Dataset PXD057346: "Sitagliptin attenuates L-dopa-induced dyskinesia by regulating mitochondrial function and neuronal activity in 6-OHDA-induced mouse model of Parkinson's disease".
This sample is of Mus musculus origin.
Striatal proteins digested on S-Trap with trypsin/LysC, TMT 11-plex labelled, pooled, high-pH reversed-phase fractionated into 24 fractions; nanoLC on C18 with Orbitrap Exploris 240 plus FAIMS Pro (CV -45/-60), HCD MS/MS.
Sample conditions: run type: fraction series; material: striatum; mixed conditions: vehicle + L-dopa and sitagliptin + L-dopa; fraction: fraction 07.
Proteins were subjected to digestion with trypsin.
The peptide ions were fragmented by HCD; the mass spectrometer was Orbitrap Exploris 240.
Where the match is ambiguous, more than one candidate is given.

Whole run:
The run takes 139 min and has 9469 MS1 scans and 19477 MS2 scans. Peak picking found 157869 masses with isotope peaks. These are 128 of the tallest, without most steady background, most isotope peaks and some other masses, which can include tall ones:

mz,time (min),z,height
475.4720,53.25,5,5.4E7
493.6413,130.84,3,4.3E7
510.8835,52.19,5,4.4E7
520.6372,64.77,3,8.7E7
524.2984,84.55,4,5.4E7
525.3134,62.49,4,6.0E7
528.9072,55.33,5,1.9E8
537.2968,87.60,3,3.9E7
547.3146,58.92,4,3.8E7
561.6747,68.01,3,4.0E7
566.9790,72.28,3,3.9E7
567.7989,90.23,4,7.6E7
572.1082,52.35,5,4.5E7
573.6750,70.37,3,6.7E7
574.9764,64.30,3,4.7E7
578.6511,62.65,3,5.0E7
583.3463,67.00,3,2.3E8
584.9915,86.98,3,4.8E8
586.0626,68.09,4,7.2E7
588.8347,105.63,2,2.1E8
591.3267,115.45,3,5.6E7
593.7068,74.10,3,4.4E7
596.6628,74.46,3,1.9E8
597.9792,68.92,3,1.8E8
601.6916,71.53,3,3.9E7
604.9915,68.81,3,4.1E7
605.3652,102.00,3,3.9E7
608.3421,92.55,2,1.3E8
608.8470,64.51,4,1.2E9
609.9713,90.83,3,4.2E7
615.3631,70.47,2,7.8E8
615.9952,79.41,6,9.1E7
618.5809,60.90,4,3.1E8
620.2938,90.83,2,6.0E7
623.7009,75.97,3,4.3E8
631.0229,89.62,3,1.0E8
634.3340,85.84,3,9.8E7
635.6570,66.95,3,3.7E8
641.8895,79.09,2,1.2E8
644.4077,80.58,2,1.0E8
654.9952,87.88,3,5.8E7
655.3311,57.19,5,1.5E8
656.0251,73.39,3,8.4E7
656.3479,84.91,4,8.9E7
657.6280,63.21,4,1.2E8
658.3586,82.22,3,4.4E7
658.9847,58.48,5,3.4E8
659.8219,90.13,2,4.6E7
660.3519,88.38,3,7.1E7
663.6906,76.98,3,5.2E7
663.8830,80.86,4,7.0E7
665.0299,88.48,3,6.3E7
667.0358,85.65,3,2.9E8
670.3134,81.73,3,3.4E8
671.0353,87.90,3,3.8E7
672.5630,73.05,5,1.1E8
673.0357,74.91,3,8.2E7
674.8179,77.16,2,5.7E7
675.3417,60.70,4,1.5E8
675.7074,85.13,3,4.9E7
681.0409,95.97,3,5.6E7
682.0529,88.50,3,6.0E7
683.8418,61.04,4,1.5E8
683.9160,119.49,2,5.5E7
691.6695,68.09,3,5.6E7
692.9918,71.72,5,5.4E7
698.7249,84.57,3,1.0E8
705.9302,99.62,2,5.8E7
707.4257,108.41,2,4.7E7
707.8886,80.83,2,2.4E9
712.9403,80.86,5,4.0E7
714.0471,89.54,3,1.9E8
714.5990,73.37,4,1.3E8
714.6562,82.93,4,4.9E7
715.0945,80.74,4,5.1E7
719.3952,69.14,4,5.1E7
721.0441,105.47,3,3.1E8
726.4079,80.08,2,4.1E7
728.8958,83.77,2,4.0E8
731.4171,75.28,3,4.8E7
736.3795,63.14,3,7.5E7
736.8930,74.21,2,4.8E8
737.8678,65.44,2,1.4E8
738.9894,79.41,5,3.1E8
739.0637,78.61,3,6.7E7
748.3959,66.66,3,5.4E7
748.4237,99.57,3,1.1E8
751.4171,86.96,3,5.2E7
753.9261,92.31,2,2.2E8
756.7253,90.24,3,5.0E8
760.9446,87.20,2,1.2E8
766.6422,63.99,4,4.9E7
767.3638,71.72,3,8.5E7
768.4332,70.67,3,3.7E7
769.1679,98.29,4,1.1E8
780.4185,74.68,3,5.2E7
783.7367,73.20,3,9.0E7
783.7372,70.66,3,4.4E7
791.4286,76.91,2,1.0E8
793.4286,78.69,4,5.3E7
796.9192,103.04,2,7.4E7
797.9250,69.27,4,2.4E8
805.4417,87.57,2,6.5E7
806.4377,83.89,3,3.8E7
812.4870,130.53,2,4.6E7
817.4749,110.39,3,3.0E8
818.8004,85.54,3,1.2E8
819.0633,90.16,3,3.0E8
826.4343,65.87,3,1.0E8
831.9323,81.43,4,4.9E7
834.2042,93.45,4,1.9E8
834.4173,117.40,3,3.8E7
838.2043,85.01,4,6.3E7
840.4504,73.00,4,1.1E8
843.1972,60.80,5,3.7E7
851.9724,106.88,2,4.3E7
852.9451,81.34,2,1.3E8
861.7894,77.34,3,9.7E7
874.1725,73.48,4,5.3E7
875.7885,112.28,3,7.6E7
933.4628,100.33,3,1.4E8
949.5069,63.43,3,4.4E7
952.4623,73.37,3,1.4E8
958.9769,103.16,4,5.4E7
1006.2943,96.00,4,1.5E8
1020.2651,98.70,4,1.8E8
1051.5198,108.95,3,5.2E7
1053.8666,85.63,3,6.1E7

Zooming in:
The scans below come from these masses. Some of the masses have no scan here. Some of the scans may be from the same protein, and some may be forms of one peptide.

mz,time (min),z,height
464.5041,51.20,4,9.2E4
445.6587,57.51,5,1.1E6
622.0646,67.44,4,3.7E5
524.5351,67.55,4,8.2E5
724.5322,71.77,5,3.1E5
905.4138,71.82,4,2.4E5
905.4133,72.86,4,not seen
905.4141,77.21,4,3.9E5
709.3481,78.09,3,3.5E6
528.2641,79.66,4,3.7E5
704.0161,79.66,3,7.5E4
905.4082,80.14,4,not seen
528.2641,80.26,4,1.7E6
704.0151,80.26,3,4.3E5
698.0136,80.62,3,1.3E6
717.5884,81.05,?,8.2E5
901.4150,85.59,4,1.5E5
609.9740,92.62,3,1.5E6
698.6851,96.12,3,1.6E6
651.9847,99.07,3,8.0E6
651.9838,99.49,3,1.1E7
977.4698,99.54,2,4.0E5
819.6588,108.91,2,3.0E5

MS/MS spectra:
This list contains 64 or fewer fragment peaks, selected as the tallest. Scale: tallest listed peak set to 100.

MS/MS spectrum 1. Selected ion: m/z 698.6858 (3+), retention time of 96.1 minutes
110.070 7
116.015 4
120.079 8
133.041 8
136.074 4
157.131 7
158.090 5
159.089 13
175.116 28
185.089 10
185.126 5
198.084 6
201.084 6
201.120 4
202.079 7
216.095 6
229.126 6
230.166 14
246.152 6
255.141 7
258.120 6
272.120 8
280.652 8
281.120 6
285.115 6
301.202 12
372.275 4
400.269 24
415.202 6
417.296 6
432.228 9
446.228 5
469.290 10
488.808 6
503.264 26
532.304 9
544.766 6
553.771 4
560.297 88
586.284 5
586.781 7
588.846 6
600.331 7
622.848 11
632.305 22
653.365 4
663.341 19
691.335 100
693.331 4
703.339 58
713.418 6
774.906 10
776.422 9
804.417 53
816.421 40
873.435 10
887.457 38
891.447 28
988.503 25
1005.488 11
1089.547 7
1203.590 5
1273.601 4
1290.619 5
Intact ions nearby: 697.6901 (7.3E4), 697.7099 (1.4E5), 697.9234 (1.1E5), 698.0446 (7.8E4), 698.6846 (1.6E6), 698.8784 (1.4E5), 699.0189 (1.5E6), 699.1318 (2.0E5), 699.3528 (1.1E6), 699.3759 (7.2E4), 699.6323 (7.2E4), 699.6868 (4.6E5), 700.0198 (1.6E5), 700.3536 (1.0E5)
Best candidate: (+229.16)-AVC(+57.02)MLSNTTAIAEAWAR 99%
From: Tubulin alpha-1A chain (Tuba1a, P68369) (or a close relative)
Fragment ions: 133.041 C(cam) immonium; 157.131 int. AI-CO; 158.090 y1-NH3; 159.089 W immonium; 175.116 y1; 185.126 int. AI; 198.084 int. NT-H2O; 201.084 int. AE; 201.120 int. LS; 202.079 int. SN; 216.095 int. NT; 229.126 y2-NH3; 230.166 cleaved tag; 246.152 y2; 258.120 int. AW; 272.120 int. AEA; 301.202 b1; 372.275 a2; 400.269 b2; 415.202 y3-NH3; 432.228 y3; 503.264 y4; 532.304 a3; 560.297 b3; 632.305 y5; 663.341 a4; 691.335 b4; 703.339 y6; 776.422 a5; 804.417 b5; 816.421 y7; 873.435 b6-H2O; 887.457 y8; 891.447 b6; 988.503 y9; 1005.488 b7; 1089.547 y10; 1203.590 y11; 1273.601 y12-NH3; 1290.619 y12

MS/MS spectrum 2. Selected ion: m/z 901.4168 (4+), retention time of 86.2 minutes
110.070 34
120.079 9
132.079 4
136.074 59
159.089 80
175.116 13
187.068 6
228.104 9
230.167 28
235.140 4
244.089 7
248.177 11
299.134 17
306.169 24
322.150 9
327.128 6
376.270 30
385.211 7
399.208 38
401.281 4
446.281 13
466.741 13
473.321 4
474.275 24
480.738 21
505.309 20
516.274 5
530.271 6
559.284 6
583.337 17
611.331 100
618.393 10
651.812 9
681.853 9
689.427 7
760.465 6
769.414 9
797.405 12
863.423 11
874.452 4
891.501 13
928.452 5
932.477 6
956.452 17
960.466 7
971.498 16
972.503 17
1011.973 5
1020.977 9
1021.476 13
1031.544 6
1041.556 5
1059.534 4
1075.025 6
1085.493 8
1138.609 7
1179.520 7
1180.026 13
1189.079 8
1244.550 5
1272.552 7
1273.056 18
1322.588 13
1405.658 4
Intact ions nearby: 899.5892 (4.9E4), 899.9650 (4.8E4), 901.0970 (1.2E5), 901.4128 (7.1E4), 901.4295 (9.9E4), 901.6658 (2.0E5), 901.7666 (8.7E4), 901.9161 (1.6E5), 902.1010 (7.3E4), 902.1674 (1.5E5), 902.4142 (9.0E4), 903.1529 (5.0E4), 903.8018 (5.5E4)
Best candidate: RAFVHWYVGEGMEEGEFSEAREDMAALEK(+229.16) 99%
From: Tubulin alpha-1A chain (Tuba1a, P68369) (or a close relative)
Fragment ions: 110.070 H immonium; 120.079 F immonium; 136.074 Y immonium; 159.089 W immonium; 187.068 int. GE; 230.167 cleaved tag; 244.089 int. GEG; 306.169 b5 2+; 376.270 y1; 399.208 b6 2+; 446.281 a4; 474.275 b4; 480.738 b7 2+; 505.309 y2; 530.271 b8 2+; 559.284 y8-H2O 2+; 583.337 a5; 611.331 b5; 618.393 y3; 651.812 b11 2+; 681.853 y10 2+; 689.427 y4; 760.465 y5; 769.414 a6; 797.405 b6; 863.423 y13 2+; 891.501 y6; 932.477 a7; 956.452 y15 2+; 960.466 b7; 1011.973 y16-H2O 2+; 1020.977 y16 2+; 1021.476 y16 2+ isotope; 1031.544 a8; 1059.534 b8; 1085.493 y17 2+; 1179.520 y19 2+; 1180.026 y19 2+ isotope; 1272.552 y21 2+; 1273.056 y21 2+ isotope

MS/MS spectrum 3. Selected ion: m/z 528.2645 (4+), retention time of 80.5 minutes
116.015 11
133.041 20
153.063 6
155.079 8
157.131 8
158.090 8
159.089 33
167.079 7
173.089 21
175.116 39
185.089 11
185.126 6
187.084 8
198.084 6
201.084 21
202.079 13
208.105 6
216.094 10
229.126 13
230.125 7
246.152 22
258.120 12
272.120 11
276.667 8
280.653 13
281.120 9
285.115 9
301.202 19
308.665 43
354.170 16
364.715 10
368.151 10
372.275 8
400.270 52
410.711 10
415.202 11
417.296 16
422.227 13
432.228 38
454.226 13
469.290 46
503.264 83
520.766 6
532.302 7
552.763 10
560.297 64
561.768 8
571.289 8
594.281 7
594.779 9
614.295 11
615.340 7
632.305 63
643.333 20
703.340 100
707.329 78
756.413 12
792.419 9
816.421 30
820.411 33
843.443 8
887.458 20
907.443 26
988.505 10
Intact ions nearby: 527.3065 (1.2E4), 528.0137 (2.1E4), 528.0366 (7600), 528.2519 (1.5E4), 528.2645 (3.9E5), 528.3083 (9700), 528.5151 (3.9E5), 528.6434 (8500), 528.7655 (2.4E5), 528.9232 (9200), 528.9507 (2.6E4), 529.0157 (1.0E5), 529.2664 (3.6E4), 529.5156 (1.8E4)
Against scan 1, this peptide measures about 15.99 Da heavier. Recurring here: scan 1's y2, y3, y4, y5, y6, y7, y8 and y9. Shifted by that mass: that scan's b4 to 707.329, b5 to 820.411, b6 to 907.443.
Best candidate: (+229.16)-AVC(+57.02)M(+15.99)LSNTTAIAEAWAR 99%
From: Tubulin alpha-1A chain (Tuba1a, P68369) (or a close relative)
Fragment ions: 133.041 C(cam) immonium; 155.079 int. TA-H2O; 157.131 int. AI-CO; 158.090 y1-NH3; 159.089 W immonium; 173.089 int. TA; 175.116 y1; 185.126 int. AI; 198.084 int. NT-H2O; 201.084 int. AE; 202.079 int. SN; 208.105 y3-NH3 2+; 216.094 int. NT; 229.126 y2-NH3; 230.125 int. AW-CO; 246.152 y2; 258.120 int. AW; 272.120 int. AEA; 301.202 b1; 372.275 a2; 400.270 b2; 415.202 y3-NH3; 432.228 y3; 503.264 y4; 532.302 a3; 560.297 b3; 614.295 y5-H2O; 632.305 y5; 643.333 b4-CH4SO; 703.340 y6; 707.329 b4; 756.413 b5-CH4SO; 792.419 a5; 816.421 y7; 820.411 b5; 843.443 b6-CH4SO; 887.458 y8; 907.443 b6; 988.505 y9

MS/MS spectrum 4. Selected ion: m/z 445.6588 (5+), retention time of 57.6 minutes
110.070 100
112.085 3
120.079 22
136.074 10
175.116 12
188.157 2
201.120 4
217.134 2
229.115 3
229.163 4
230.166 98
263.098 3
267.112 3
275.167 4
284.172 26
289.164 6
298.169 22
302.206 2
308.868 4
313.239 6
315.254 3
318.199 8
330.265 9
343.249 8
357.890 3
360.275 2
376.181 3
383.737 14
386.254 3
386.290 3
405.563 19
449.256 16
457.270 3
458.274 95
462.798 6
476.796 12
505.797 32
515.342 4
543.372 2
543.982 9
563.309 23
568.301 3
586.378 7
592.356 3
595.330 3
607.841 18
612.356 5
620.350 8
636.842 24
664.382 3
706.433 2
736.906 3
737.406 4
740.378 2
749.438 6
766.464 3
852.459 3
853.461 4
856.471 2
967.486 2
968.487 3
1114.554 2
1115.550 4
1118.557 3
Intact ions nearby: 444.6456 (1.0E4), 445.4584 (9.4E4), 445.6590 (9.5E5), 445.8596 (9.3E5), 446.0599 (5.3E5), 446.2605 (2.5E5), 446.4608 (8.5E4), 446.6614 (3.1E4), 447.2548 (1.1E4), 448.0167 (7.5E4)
Best candidate: (+229.16)-LDHK(+229.16)FDLMYAK(+229.16)R 99%
From: Tubulin alpha-1A chain (Tuba1a, P68369) (or a close relative)
Fragment ions: 110.070 H immonium; 112.085 R-NH3 immonium; 120.079 F immonium; 136.074 Y immonium; 175.116 y1; 201.120 int. DL-CO; 229.115 int. DL; 230.166 cleaved tag; 263.098 int. FD; 289.164 b3-H2O 2+; 298.169 b3 2+; 302.206 y3 2+; 315.254 a1; 318.199 b4 3+; 343.249 b1; 376.181 int. FDL; 383.737 y4 2+; 405.563 b6 3+; 449.256 y5 2+; 458.274 b2; 476.796 b4 2+; 505.797 y6 2+; 515.342 y2-NH3; 543.982 y9 3+; 563.309 y7 2+; 586.378 y3-NH3; 592.356 int. YAK(+229.16); 595.330 b3; 607.841 b6 2+; 620.350 int. K(+229.16)FD; 636.842 y8 2+; 664.382 b7 2+; 749.438 y4-NH3; 766.464 y4

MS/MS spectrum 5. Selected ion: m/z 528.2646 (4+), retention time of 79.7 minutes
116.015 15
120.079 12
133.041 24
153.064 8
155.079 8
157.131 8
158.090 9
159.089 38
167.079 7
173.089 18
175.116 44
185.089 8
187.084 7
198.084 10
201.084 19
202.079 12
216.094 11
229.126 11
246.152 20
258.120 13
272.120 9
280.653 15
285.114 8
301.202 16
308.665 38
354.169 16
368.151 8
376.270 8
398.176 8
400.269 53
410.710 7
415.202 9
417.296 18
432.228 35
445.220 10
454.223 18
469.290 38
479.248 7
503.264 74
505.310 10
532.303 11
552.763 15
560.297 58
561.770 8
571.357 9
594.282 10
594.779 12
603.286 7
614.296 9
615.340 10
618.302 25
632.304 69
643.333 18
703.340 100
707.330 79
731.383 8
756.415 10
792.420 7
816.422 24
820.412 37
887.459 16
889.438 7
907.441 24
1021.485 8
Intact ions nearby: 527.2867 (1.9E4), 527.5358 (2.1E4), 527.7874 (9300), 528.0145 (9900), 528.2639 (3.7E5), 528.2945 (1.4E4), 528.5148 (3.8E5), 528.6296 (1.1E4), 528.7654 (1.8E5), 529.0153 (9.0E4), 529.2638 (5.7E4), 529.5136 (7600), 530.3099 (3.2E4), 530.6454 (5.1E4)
The same precursor as scan 3. Shared peaks include that scan's y1, y2, y3, y4, y5, y6, y7 and y8.
Best candidate: (+229.16)-AVC(+57.02)M(+15.99)LSNTTAIAEAWAR 99%
From: Tubulin alpha-1A chain (Tuba1a, P68369) (or a close relative)
Fragment ions: 133.041 C(cam) immonium; 155.079 int. TA-H2O; 158.090 y1-NH3; 159.089 W immonium; 173.089 int. TA; 175.116 y1; 198.084 int. NT-H2O; 201.084 int. AE; 202.079 int. SN; 216.094 int. NT; 229.126 y2-NH3; 246.152 y2; 258.120 int. AW; 272.120 int. AEA; 301.202 b1; 400.269 b2; 415.202 y3-NH3; 432.228 y3; 503.264 y4; 532.303 a3; 560.297 b3; 614.296 y5-H2O; 632.304 y5; 643.333 b4-CH4SO; 703.340 y6; 707.330 b4; 756.415 b5-CH4SO; 792.420 a5; 816.422 y7; 820.412 b5; 887.459 y8; 889.438 b6-H2O; 907.441 b6; 1021.485 b7

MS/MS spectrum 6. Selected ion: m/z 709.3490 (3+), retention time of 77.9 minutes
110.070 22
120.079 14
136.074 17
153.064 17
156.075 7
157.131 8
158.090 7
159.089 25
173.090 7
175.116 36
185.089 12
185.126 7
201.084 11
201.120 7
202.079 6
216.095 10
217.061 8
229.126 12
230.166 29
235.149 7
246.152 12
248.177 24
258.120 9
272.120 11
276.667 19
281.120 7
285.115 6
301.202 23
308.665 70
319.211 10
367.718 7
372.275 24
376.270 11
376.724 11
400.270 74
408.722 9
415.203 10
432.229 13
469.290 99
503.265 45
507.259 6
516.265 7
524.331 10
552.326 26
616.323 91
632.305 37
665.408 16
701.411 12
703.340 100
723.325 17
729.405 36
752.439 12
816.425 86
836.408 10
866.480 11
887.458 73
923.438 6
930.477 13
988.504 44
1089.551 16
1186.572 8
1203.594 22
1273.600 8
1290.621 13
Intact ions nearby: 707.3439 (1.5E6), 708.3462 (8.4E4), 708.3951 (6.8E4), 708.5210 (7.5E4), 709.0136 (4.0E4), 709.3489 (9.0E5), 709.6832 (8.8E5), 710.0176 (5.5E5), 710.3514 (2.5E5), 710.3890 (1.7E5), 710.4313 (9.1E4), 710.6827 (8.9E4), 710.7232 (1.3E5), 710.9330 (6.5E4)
Compared with scan 1, the neutral mass is about 31.99 Da heavier. The peaks in common include scan 1's y5, y6, y7, y8, y9, y10, y11 and y12. Moved by the same mass: that scan's b4 to 723.325, b5 to 836.408, b6 to 923.438.
Best candidate: (+229.16)-AVC(+57.02)M(+31.99)LSNTTAIAEAWAR 90%
From: Tubulin alpha-1A chain (Tuba1a, P68369) (or a close relative)
Fragment ions: 157.131 int. AI-CO; 158.090 y1-NH3; 159.089 W immonium; 173.090 int. TA; 175.116 y1; 185.126 int. AI; 201.084 int. AE; 201.120 int. LS; 202.079 int. SN; 216.095 int. NT; 229.126 y2-NH3; 230.166 cleaved tag; 246.152 y2; 258.120 int. AW; 272.120 int. AEA; 301.202 b1; 372.275 a2; 400.270 b2; 415.203 y3-NH3; 432.229 y3; 503.265 y4; 632.305 y5; 703.340 y6; 723.325 b4; 816.425 y7; 836.408 b5; 887.458 y8; 923.438 b6; 988.504 y9; 1089.551 y10; 1186.572 y11-NH3; 1203.594 y11; 1273.600 y12-NH3; 1290.621 y12

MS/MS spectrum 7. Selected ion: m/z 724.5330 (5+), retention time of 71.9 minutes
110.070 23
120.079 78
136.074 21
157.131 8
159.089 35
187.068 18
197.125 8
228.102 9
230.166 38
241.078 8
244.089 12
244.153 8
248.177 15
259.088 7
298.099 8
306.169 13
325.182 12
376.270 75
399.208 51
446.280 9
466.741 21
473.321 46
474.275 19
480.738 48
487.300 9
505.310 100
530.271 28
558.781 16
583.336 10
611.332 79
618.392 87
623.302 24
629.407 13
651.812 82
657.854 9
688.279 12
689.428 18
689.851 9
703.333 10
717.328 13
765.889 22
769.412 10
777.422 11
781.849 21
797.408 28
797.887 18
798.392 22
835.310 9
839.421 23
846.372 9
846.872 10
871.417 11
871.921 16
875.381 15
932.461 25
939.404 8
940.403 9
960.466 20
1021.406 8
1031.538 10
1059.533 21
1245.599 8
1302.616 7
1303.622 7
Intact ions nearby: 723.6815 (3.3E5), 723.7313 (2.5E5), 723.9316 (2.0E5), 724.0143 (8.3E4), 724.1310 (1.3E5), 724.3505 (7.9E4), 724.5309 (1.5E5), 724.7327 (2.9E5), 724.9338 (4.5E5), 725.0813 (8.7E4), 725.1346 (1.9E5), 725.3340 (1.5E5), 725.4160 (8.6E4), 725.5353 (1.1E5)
Against scan 2, this peptide measures about 15.99 Da heavier. The peaks in common include scan 2's b7 2+, b8, b8 2+, b11 2+, y1, y2, y3 and y4. Shifted by that mass, divided by the ion's charge: scan 2's y10 2+ to 689.851, y13 2+ to 871.417.
Best candidate: RAFVHWYVGEGMEEGEFSEAREDM(+15.99)AALEK(+229.16) 99%
From: Tubulin alpha-1A chain (Tuba1a, P68369) (or a close relative)
Fragment ions: 110.070 H immonium; 120.079 F immonium; 136.074 Y immonium; 159.089 W immonium; 187.068 int. GE; 230.166 cleaved tag; 241.078 int. EE-H2O; 244.089 int. GEG; 244.153 y2-H2O 2+; 259.088 int. EE; 306.169 b5 2+; 376.270 y1; 399.208 b6 2+; 446.280 a4; 474.275 b4; 480.738 b7 2+; 487.300 y2-H2O; 505.310 y2; 530.271 b8 2+; 558.781 b9 2+; 583.336 a5; 611.332 b5; 618.392 y3; 623.302 b10 2+; 651.812 b11 2+; 657.854 y10-CH4SO 2+; 689.428 y4; 689.851 y10 2+; 717.328 b12 2+; 765.889 y12-CH4SO 2+; 769.412 a6; 781.849 b13 2+; 797.408 b6; 797.887 y12 2+; 798.392 y12 2+ isotope; 839.421 y13-CH4SO 2+; 846.372 b14 2+; 846.872 b14 2+ isotope; 871.417 y13 2+; 871.921 y13 2+ isotope; 939.404 b16 2+; 960.466 b7; 1031.538 a8; 1059.533 b8; 1245.599 b10; 1302.616 b11; 1303.622 b11 isotope

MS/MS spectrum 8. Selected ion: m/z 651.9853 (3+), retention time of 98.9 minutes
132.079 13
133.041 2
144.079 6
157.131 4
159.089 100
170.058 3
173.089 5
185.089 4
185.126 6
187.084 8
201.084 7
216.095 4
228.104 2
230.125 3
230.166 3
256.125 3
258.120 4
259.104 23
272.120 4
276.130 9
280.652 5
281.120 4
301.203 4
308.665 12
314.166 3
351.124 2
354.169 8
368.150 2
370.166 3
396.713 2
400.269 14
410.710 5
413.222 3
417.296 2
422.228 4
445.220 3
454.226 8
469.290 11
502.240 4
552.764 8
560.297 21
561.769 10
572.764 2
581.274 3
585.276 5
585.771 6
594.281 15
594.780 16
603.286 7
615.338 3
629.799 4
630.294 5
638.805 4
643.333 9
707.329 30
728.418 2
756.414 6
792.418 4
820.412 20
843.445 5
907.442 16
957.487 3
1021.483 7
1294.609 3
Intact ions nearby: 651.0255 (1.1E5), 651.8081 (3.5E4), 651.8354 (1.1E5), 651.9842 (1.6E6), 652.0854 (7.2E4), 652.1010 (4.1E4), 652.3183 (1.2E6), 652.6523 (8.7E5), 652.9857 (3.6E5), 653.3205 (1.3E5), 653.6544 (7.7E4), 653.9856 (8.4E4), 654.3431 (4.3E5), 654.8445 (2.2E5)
Compared with scan 3, this peptide measures about 156.09 Da lighter. Shared peaks include that scan's b1, b2, b3, b4, b5 and b6. Moved by the same mass: scan 3's y3 to 276.130 (y2 here).
Best candidate: (+229.16)-AVC(+57.02)M(+15.99)LSNTTAIAEAWA 99%
From: Tubulin alpha-1A chain (Tuba1a, P68369) (or a close relative)
Fragment ions: 133.041 C(cam) immonium; 157.131 int. AI-CO; 159.089 W immonium; 173.089 int. TA; 185.126 int. AI; 201.084 int. AE; 216.095 int. NT; 230.166 cleaved tag; 258.120 y2-H2O; 272.120 int. AEA; 276.130 y2; 301.203 b1; 314.166 int. IAE; 400.269 b2; 560.297 b3; 643.333 b4-CH4SO; 707.329 b4; 756.414 b5-CH4SO; 792.418 a5; 820.412 b5; 843.445 b6-CH4SO; 907.442 b6; 957.487 b7-CH4SO; 1021.483 b7; 1294.609 b10

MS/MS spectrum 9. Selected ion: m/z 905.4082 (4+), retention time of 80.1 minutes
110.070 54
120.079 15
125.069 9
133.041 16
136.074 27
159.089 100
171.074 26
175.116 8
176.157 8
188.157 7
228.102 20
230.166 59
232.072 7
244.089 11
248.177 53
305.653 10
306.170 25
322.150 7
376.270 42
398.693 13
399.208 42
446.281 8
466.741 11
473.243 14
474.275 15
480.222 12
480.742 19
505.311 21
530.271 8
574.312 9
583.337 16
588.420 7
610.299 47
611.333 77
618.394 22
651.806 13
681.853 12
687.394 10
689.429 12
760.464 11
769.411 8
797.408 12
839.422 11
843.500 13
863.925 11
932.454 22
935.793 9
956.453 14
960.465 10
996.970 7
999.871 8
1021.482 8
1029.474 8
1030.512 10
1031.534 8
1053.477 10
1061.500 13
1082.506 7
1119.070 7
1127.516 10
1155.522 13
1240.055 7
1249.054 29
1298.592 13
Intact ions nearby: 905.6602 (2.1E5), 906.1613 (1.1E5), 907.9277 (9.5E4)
The same neutral mass as scan 7, in a different charge state, but 8 min later. A modification may sit on another residue here, which would move the fragments between the two sites. The peaks in common include that scan's b7, b7 2+, b8 2+, b11 2+, y1, y2, y3 and y4.
Best candidate: RAFVHWYVGEGM(+15.99)EEGEFSEAREDMAALEK(+229.16) 85%
From: Tubulin alpha-1A chain (Tuba1a, P68369) (or a close relative)
Fragment ions: 110.070 H immonium; 120.079 F immonium; 136.074 Y immonium; 159.089 W immonium; 230.166 cleaved tag; 244.089 int. GEG; 306.170 b5 2+; 376.270 y1; 399.208 b6 2+; 446.281 a4; 474.275 b4; 480.742 b7 2+; 505.311 y2; 530.271 b8 2+; 583.337 a5; 611.333 b5; 618.394 y3; 651.806 b11 2+; 681.853 y10 2+; 689.429 y4; 760.464 y5; 769.411 a6; 797.408 b6; 956.453 y15 2+; 960.465 b7

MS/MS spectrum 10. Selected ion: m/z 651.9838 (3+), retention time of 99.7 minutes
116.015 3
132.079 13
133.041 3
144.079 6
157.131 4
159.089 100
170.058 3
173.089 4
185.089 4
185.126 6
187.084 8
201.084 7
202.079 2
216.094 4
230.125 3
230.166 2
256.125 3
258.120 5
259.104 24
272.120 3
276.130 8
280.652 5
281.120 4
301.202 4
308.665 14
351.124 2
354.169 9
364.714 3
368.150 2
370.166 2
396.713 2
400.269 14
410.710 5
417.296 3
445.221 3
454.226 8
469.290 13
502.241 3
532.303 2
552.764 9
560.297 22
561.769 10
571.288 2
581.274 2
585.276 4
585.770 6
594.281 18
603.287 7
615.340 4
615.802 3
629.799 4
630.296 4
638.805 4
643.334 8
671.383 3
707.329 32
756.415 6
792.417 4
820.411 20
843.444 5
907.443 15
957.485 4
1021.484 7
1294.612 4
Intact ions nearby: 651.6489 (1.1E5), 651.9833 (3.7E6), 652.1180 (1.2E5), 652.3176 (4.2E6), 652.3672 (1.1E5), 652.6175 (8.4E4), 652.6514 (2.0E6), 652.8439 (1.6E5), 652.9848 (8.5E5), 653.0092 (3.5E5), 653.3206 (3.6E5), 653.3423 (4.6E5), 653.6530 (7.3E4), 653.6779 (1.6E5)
Same precursor as scan 8. Recurring here: that scan's b2, b3, b4, b5, b6, b7, b10 and y2.
Best candidate: (+229.16)-AVC(+57.02)M(+15.99)LSNTTAIAEAWA 99%
From: Tubulin alpha-1A chain (Tuba1a, P68369) (or a close relative)
Fragment ions: 133.041 C(cam) immonium; 157.131 int. AI-CO; 159.089 W immonium; 173.089 int. TA; 185.126 int. AI; 201.084 int. AE; 202.079 int. SN; 216.094 int. NT; 230.166 cleaved tag; 258.120 y2-H2O; 272.120 int. AEA; 276.130 y2; 301.202 b1; 400.269 b2; 532.303 a3; 560.297 b3; 643.334 b4-CH4SO; 707.329 b4; 756.415 b5-CH4SO; 792.417 a5; 820.411 b5; 843.444 b6-CH4SO; 907.443 b6; 957.485 b7-CH4SO; 1021.484 b7; 1294.612 b10

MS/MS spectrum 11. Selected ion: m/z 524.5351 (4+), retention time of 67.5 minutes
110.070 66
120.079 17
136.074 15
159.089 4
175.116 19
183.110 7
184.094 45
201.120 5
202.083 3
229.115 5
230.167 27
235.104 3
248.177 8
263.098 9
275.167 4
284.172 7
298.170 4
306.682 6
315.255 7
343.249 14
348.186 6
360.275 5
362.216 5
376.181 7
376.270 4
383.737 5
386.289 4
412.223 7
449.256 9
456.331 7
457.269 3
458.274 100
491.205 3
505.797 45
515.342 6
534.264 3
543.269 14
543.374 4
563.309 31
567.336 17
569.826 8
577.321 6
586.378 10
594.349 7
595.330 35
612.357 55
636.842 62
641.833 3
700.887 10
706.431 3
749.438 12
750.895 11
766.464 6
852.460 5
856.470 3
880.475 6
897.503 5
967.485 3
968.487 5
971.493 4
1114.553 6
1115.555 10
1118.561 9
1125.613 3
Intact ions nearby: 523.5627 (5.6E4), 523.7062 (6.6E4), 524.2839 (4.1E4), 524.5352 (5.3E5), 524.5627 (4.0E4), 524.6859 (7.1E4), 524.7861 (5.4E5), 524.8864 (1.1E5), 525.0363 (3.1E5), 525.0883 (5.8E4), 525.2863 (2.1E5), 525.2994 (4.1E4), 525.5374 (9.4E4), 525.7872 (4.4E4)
Relative to scan 4, this peptide measures about 129.15 Da lighter. The peaks in common include scan 4's b3 2+, y1, y4, y4 2+, y5 2+, y6 2+, y7 2+ and y8 2+. Moved by the same mass, divided by the ion's charge: that scan's b4 2+ to 412.223, b6 2+ to 543.269.
Best candidate: (+229.16)-LDHK(+100.02)FDLMYAK(+229.16)R 90%
From: Tubulin alpha-1A chain (Tuba1a, P68369) (or a close relative)
Fragment ions: 110.070 H immonium; 120.079 F immonium; 136.074 Y immonium; 175.116 y1; 201.120 int. DL-CO; 229.115 int. DL; 230.167 cleaved tag; 235.104 int. YA; 263.098 int. FD; 298.170 b3 2+; 315.255 a1; 343.249 b1; 348.186 int. K(+100.02)F-CO; 376.181 int. K(+100.02)F; 383.737 y4 2+; 412.223 b4 2+; 449.256 y5 2+; 458.274 b2; 491.205 int. K(+100.02)FD; 505.797 y6 2+; 515.342 y2-NH3; 534.264 b6-H2O 2+; 543.269 b6 2+; 563.309 y7 2+; 567.336 a3; 577.321 b3-H2O; 586.378 y3-NH3; 595.330 b3; 636.842 y8 2+; 749.438 y4-NH3; 750.895 y9 2+; 766.464 y4; 880.475 y5-NH3; 897.503 y5; 1125.613 y7

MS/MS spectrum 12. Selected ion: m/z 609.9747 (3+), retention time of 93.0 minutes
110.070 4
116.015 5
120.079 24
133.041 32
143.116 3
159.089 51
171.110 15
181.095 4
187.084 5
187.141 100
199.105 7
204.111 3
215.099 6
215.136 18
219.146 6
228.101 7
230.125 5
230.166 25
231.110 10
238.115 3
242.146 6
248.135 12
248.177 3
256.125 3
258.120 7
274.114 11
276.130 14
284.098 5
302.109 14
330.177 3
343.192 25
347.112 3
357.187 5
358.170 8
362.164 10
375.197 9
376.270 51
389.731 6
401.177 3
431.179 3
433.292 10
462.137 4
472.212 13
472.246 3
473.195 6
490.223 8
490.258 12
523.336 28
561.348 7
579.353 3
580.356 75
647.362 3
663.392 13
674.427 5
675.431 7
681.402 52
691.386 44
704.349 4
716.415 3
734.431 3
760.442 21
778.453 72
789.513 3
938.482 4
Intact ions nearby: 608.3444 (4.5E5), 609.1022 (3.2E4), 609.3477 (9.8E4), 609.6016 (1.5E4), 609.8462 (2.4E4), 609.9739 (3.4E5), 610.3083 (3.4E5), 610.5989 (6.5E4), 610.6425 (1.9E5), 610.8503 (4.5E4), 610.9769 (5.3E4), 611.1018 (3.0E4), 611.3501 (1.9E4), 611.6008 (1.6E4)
Best candidate: TIQFVDWC(+57.02)PTGFK(+229.16) 99%
From: Tubulin alpha-1A chain (Tuba1a, P68369) (or a close relative)
Fragment ions: 120.079 F immonium; 133.041 C(cam) immonium; 159.089 W immonium; 171.110 int. PT-CO; 181.095 int. PT-H2O; 187.141 a2; 199.105 int. PT; 215.099 int. VD; 215.136 b2; 230.166 cleaved tag; 238.115 int. PTG-H2O; 242.146 int. IQ; 248.135 int. QF-CO; 256.125 int. PTG; 274.114 int. DW-CO; 276.130 int. QF; 302.109 int. DW; 343.192 b3; 347.112 int. WC(+57.02); 362.164 int. FVD; 375.197 int. QFV; 376.270 y1; 389.731 y5 2+; 401.177 int. VDW; 462.137 int. DWC(+57.02); 472.246 b4-H2O; 490.223 int. QFVD; 490.258 b4; 523.336 y2; 580.356 y3; 663.392 y4-H2O; 681.402 y4; 704.349 b6; 760.442 y5-H2O; 778.453 y5; 938.482 y6

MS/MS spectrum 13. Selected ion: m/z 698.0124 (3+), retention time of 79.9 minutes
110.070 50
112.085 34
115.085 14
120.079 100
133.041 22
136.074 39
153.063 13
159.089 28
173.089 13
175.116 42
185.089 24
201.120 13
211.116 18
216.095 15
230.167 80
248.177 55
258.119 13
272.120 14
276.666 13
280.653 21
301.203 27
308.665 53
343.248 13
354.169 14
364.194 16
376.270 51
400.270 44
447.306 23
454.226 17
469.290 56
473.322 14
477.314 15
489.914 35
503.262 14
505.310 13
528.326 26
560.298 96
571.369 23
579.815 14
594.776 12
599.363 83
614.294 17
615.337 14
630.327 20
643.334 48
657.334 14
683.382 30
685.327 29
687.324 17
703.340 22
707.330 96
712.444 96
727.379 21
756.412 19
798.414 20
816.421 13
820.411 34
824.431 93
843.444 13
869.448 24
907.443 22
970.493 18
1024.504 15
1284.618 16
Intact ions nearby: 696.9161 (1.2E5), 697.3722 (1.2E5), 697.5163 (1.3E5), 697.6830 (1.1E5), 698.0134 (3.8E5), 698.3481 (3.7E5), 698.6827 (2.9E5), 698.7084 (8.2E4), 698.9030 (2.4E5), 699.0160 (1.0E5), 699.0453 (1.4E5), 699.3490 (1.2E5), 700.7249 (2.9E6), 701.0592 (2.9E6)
Best candidate: unassigned

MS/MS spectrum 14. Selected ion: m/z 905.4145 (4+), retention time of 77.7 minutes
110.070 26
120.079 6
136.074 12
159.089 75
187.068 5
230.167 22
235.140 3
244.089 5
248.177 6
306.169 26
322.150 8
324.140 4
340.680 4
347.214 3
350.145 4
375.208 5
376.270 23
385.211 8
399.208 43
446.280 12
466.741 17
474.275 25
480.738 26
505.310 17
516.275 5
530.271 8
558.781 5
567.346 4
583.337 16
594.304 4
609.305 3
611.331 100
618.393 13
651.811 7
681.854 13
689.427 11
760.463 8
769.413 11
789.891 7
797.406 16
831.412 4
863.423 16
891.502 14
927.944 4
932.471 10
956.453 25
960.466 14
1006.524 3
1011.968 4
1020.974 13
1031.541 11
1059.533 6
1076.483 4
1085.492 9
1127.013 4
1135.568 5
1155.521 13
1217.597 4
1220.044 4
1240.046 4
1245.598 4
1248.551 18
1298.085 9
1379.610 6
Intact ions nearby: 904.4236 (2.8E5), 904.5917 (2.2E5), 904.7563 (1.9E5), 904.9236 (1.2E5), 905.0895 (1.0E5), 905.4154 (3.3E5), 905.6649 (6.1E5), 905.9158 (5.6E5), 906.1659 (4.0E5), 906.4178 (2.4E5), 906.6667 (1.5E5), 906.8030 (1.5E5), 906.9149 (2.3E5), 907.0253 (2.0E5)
The same neutral mass as scan 7, in a different charge state, but 6 min later. A modification may sit on another residue here, which would move the fragments between the two sites. Shared peaks include that scan's b8 2+, b9 2+, b10, b11 2+, y1, y2, y3 and y4.
Best candidate: RAFVHWYVGEGM(+15.99)EEGEFSEAREDMAALEK(+229.16) 99%
From: Tubulin alpha-1A chain (Tuba1a, P68369) (or a close relative)
Fragment ions: 110.070 H immonium; 120.079 F immonium; 136.074 Y immonium; 159.089 W immonium; 187.068 int. GE; 230.167 cleaved tag; 244.089 int. GEG; 306.169 b5 2+; 322.150 int. WY-CO; 324.140 int. HW; 347.214 a3; 350.145 int. WY; 375.208 b3; 376.270 y1; 399.208 b6 2+; 446.280 a4; 474.275 b4; 480.738 b7 2+; 505.310 y2; 530.271 b8 2+; 558.781 b9 2+; 583.337 a5; 594.304 b5-NH3; 611.331 b5; 618.393 y3; 651.811 b11 2+; 681.854 y10 2+; 689.427 y4; 760.463 y5; 769.413 a6; 789.891 y12 2+; 797.406 b6; 863.423 y13 2+; 891.502 y6; 927.944 y14 2+; 932.471 a7; 956.453 y15 2+; 960.466 b7; 1006.524 y7; 1011.968 y16-H2O 2+; 1020.974 y16 2+; 1031.541 a8; 1059.533 b8; 1076.483 y17-H2O 2+; 1085.492 y17 2+; 1135.568 y8; 1217.597 a10; 1245.598 b10

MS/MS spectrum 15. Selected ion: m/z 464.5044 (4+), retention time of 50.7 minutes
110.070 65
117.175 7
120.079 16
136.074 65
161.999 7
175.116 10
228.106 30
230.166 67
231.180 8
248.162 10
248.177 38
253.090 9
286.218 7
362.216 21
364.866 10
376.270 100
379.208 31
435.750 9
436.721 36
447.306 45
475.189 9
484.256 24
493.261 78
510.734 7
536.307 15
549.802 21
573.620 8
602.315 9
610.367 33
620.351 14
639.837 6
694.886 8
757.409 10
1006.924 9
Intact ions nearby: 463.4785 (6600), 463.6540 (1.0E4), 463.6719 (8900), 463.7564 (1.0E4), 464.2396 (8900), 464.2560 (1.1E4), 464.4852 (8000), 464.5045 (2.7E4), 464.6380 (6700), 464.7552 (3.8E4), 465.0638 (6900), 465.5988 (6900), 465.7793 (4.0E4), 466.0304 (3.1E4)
Best candidate: LDHK(+229.16)FDLM(+15.99)YAK(+229.16) 99%
From: Tubulin alpha-1A chain (Tuba1a, P68369) (or a close relative)
Fragment ions: 110.070 H immonium; 120.079 F immonium; 136.074 Y immonium; 230.166 cleaved tag; 253.090 int. DH; 362.216 b4 2+; 376.270 y1; 435.750 b5 2+; 447.306 y2; 484.256 b6-H2O 2+; 493.261 b6 2+; 549.802 b7 2+; 610.367 y3; 620.351 int. K(+229.16)FD; 757.409 int. DHK(+229.16)F

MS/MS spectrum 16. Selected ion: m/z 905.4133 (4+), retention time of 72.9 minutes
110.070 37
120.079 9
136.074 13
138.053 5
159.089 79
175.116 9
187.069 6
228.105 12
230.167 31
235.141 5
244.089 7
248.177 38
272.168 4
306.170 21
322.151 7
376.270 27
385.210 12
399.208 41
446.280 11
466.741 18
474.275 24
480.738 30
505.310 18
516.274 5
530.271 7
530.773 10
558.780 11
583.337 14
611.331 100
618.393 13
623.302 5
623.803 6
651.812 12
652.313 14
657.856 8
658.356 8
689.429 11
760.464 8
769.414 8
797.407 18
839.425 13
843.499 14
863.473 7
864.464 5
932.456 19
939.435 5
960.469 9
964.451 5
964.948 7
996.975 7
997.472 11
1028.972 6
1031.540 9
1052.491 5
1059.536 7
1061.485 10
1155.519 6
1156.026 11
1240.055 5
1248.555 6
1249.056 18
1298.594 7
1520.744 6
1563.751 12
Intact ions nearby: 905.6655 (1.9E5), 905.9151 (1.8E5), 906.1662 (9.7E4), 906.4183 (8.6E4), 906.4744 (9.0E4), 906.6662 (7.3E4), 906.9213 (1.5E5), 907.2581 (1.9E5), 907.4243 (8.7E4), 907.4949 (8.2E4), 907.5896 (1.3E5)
The same neutral mass as scan 7, in a different charge state. Shared peaks include that scan's b8 2+, b9 2+, b10 2+, b11 2+, y1, y2, y3 and y4.
Best candidate: RAFVHWYVGEGMEEGEFSEAREDM(+15.99)AALEK(+229.16) 98%
From: Tubulin alpha-1A chain (Tuba1a, P68369) (or a close relative)
Fragment ions: 110.070 H immonium; 120.079 F immonium; 136.074 Y immonium; 159.089 W immonium; 187.069 int. GE; 230.167 cleaved tag; 244.089 int. GEG; 306.170 b5 2+; 376.270 y1; 399.208 b6 2+; 446.280 a4; 474.275 b4; 480.738 b7 2+; 505.310 y2; 530.271 b8 2+; 558.780 b9 2+; 583.337 a5; 611.331 b5; 618.393 y3; 623.302 b10 2+; 623.803 b10 2+ isotope; 651.812 b11 2+; 652.313 b11 2+ isotope; 689.429 y4; 760.464 y5; 769.414 a6; 797.407 b6; 843.499 y6-CH4SO; 932.456 y15-CH4SO 2+; 960.469 b7; 964.451 y15 2+; 964.948 y15 2+ isotope; 996.975 y16-CH4SO 2+; 997.472 y16-CH4SO 2+ isotope; 1028.972 y16 2+; 1031.540 a8; 1059.536 b8

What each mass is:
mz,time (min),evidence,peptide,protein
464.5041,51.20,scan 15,LDHK(+229.16)FDLM(+15.99)YAK(+229.16),Tuba1a (or a close relative)
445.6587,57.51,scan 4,(+229.16)-LDHK(+229.16)FDLMYAK(+229.16)R,Tuba1a (or a close relative)
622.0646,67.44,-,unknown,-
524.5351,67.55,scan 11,(+229.16)-LDHK(+100.02)FDLMYAK(+229.16)R,Tuba1a (or a close relative)
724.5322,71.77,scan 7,RAFVHWYVGEGMEEGEFSEAREDM(+15.99)AALEK(+229.16),Tuba1a (or a close relative)
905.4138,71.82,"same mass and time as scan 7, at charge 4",RAFVHWYVGEGMEEGEFSEAREDM(+15.99)AALEK(+229.16),Tuba1a (or a close relative)
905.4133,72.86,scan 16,RAFVHWYVGEGMEEGEFSEAREDM(+15.99)AALEK(+229.16),Tuba1a (or a close relative)
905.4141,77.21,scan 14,RAFVHWYVGEGM(+15.99)EEGEFSEAREDMAALEK(+229.16),Tuba1a (or a close relative)
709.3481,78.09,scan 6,(+229.16)-AVC(+57.02)M(+31.99)LSNTTAIAEAWAR,Tuba1a (or a close relative)
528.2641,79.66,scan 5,(+229.16)-AVC(+57.02)M(+15.99)LSNTTAIAEAWAR,Tuba1a (or a close relative)
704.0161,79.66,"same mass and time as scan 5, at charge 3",(+229.16)-AVC(+57.02)M(+15.99)LSNTTAIAEAWAR,Tuba1a (or a close relative)
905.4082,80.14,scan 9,RAFVHWYVGEGM(+15.99)EEGEFSEAREDMAALEK(+229.16),Tuba1a (or a close relative)
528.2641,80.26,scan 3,(+229.16)-AVC(+57.02)M(+15.99)LSNTTAIAEAWAR,Tuba1a (or a close relative)
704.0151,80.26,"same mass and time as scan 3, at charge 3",(+229.16)-AVC(+57.02)M(+15.99)LSNTTAIAEAWAR,Tuba1a (or a close relative)
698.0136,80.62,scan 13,unknown,-
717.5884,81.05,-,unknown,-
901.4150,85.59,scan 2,RAFVHWYVGEGMEEGEFSEAREDMAALEK(+229.16),Tuba1a (or a close relative)
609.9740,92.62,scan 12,TIQFVDWC(+57.02)PTGFK(+229.16),Tuba1a (or a close relative)
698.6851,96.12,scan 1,(+229.16)-AVC(+57.02)MLSNTTAIAEAWAR,Tuba1a (or a close relative)
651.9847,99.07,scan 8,(+229.16)-AVC(+57.02)M(+15.99)LSNTTAIAEAWA,Tuba1a (or a close relative)
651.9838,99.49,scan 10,(+229.16)-AVC(+57.02)M(+15.99)LSNTTAIAEAWA,Tuba1a (or a close relative)
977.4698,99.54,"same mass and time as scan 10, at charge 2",(+229.16)-AVC(+57.02)M(+15.99)LSNTTAIAEAWA,Tuba1a (or a close relative)
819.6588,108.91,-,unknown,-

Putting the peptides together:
- Scans 1, 2, 3, 4, 5, 6, 7, 8, 9, 10, 11, 12, 14, 15 and 16: 6 peptides of Tubulin alpha-1A chain (Tuba1a, P68369). These scans cover residues 340-352 and 374-430 of its 451 residues. Each could also come from a close relative.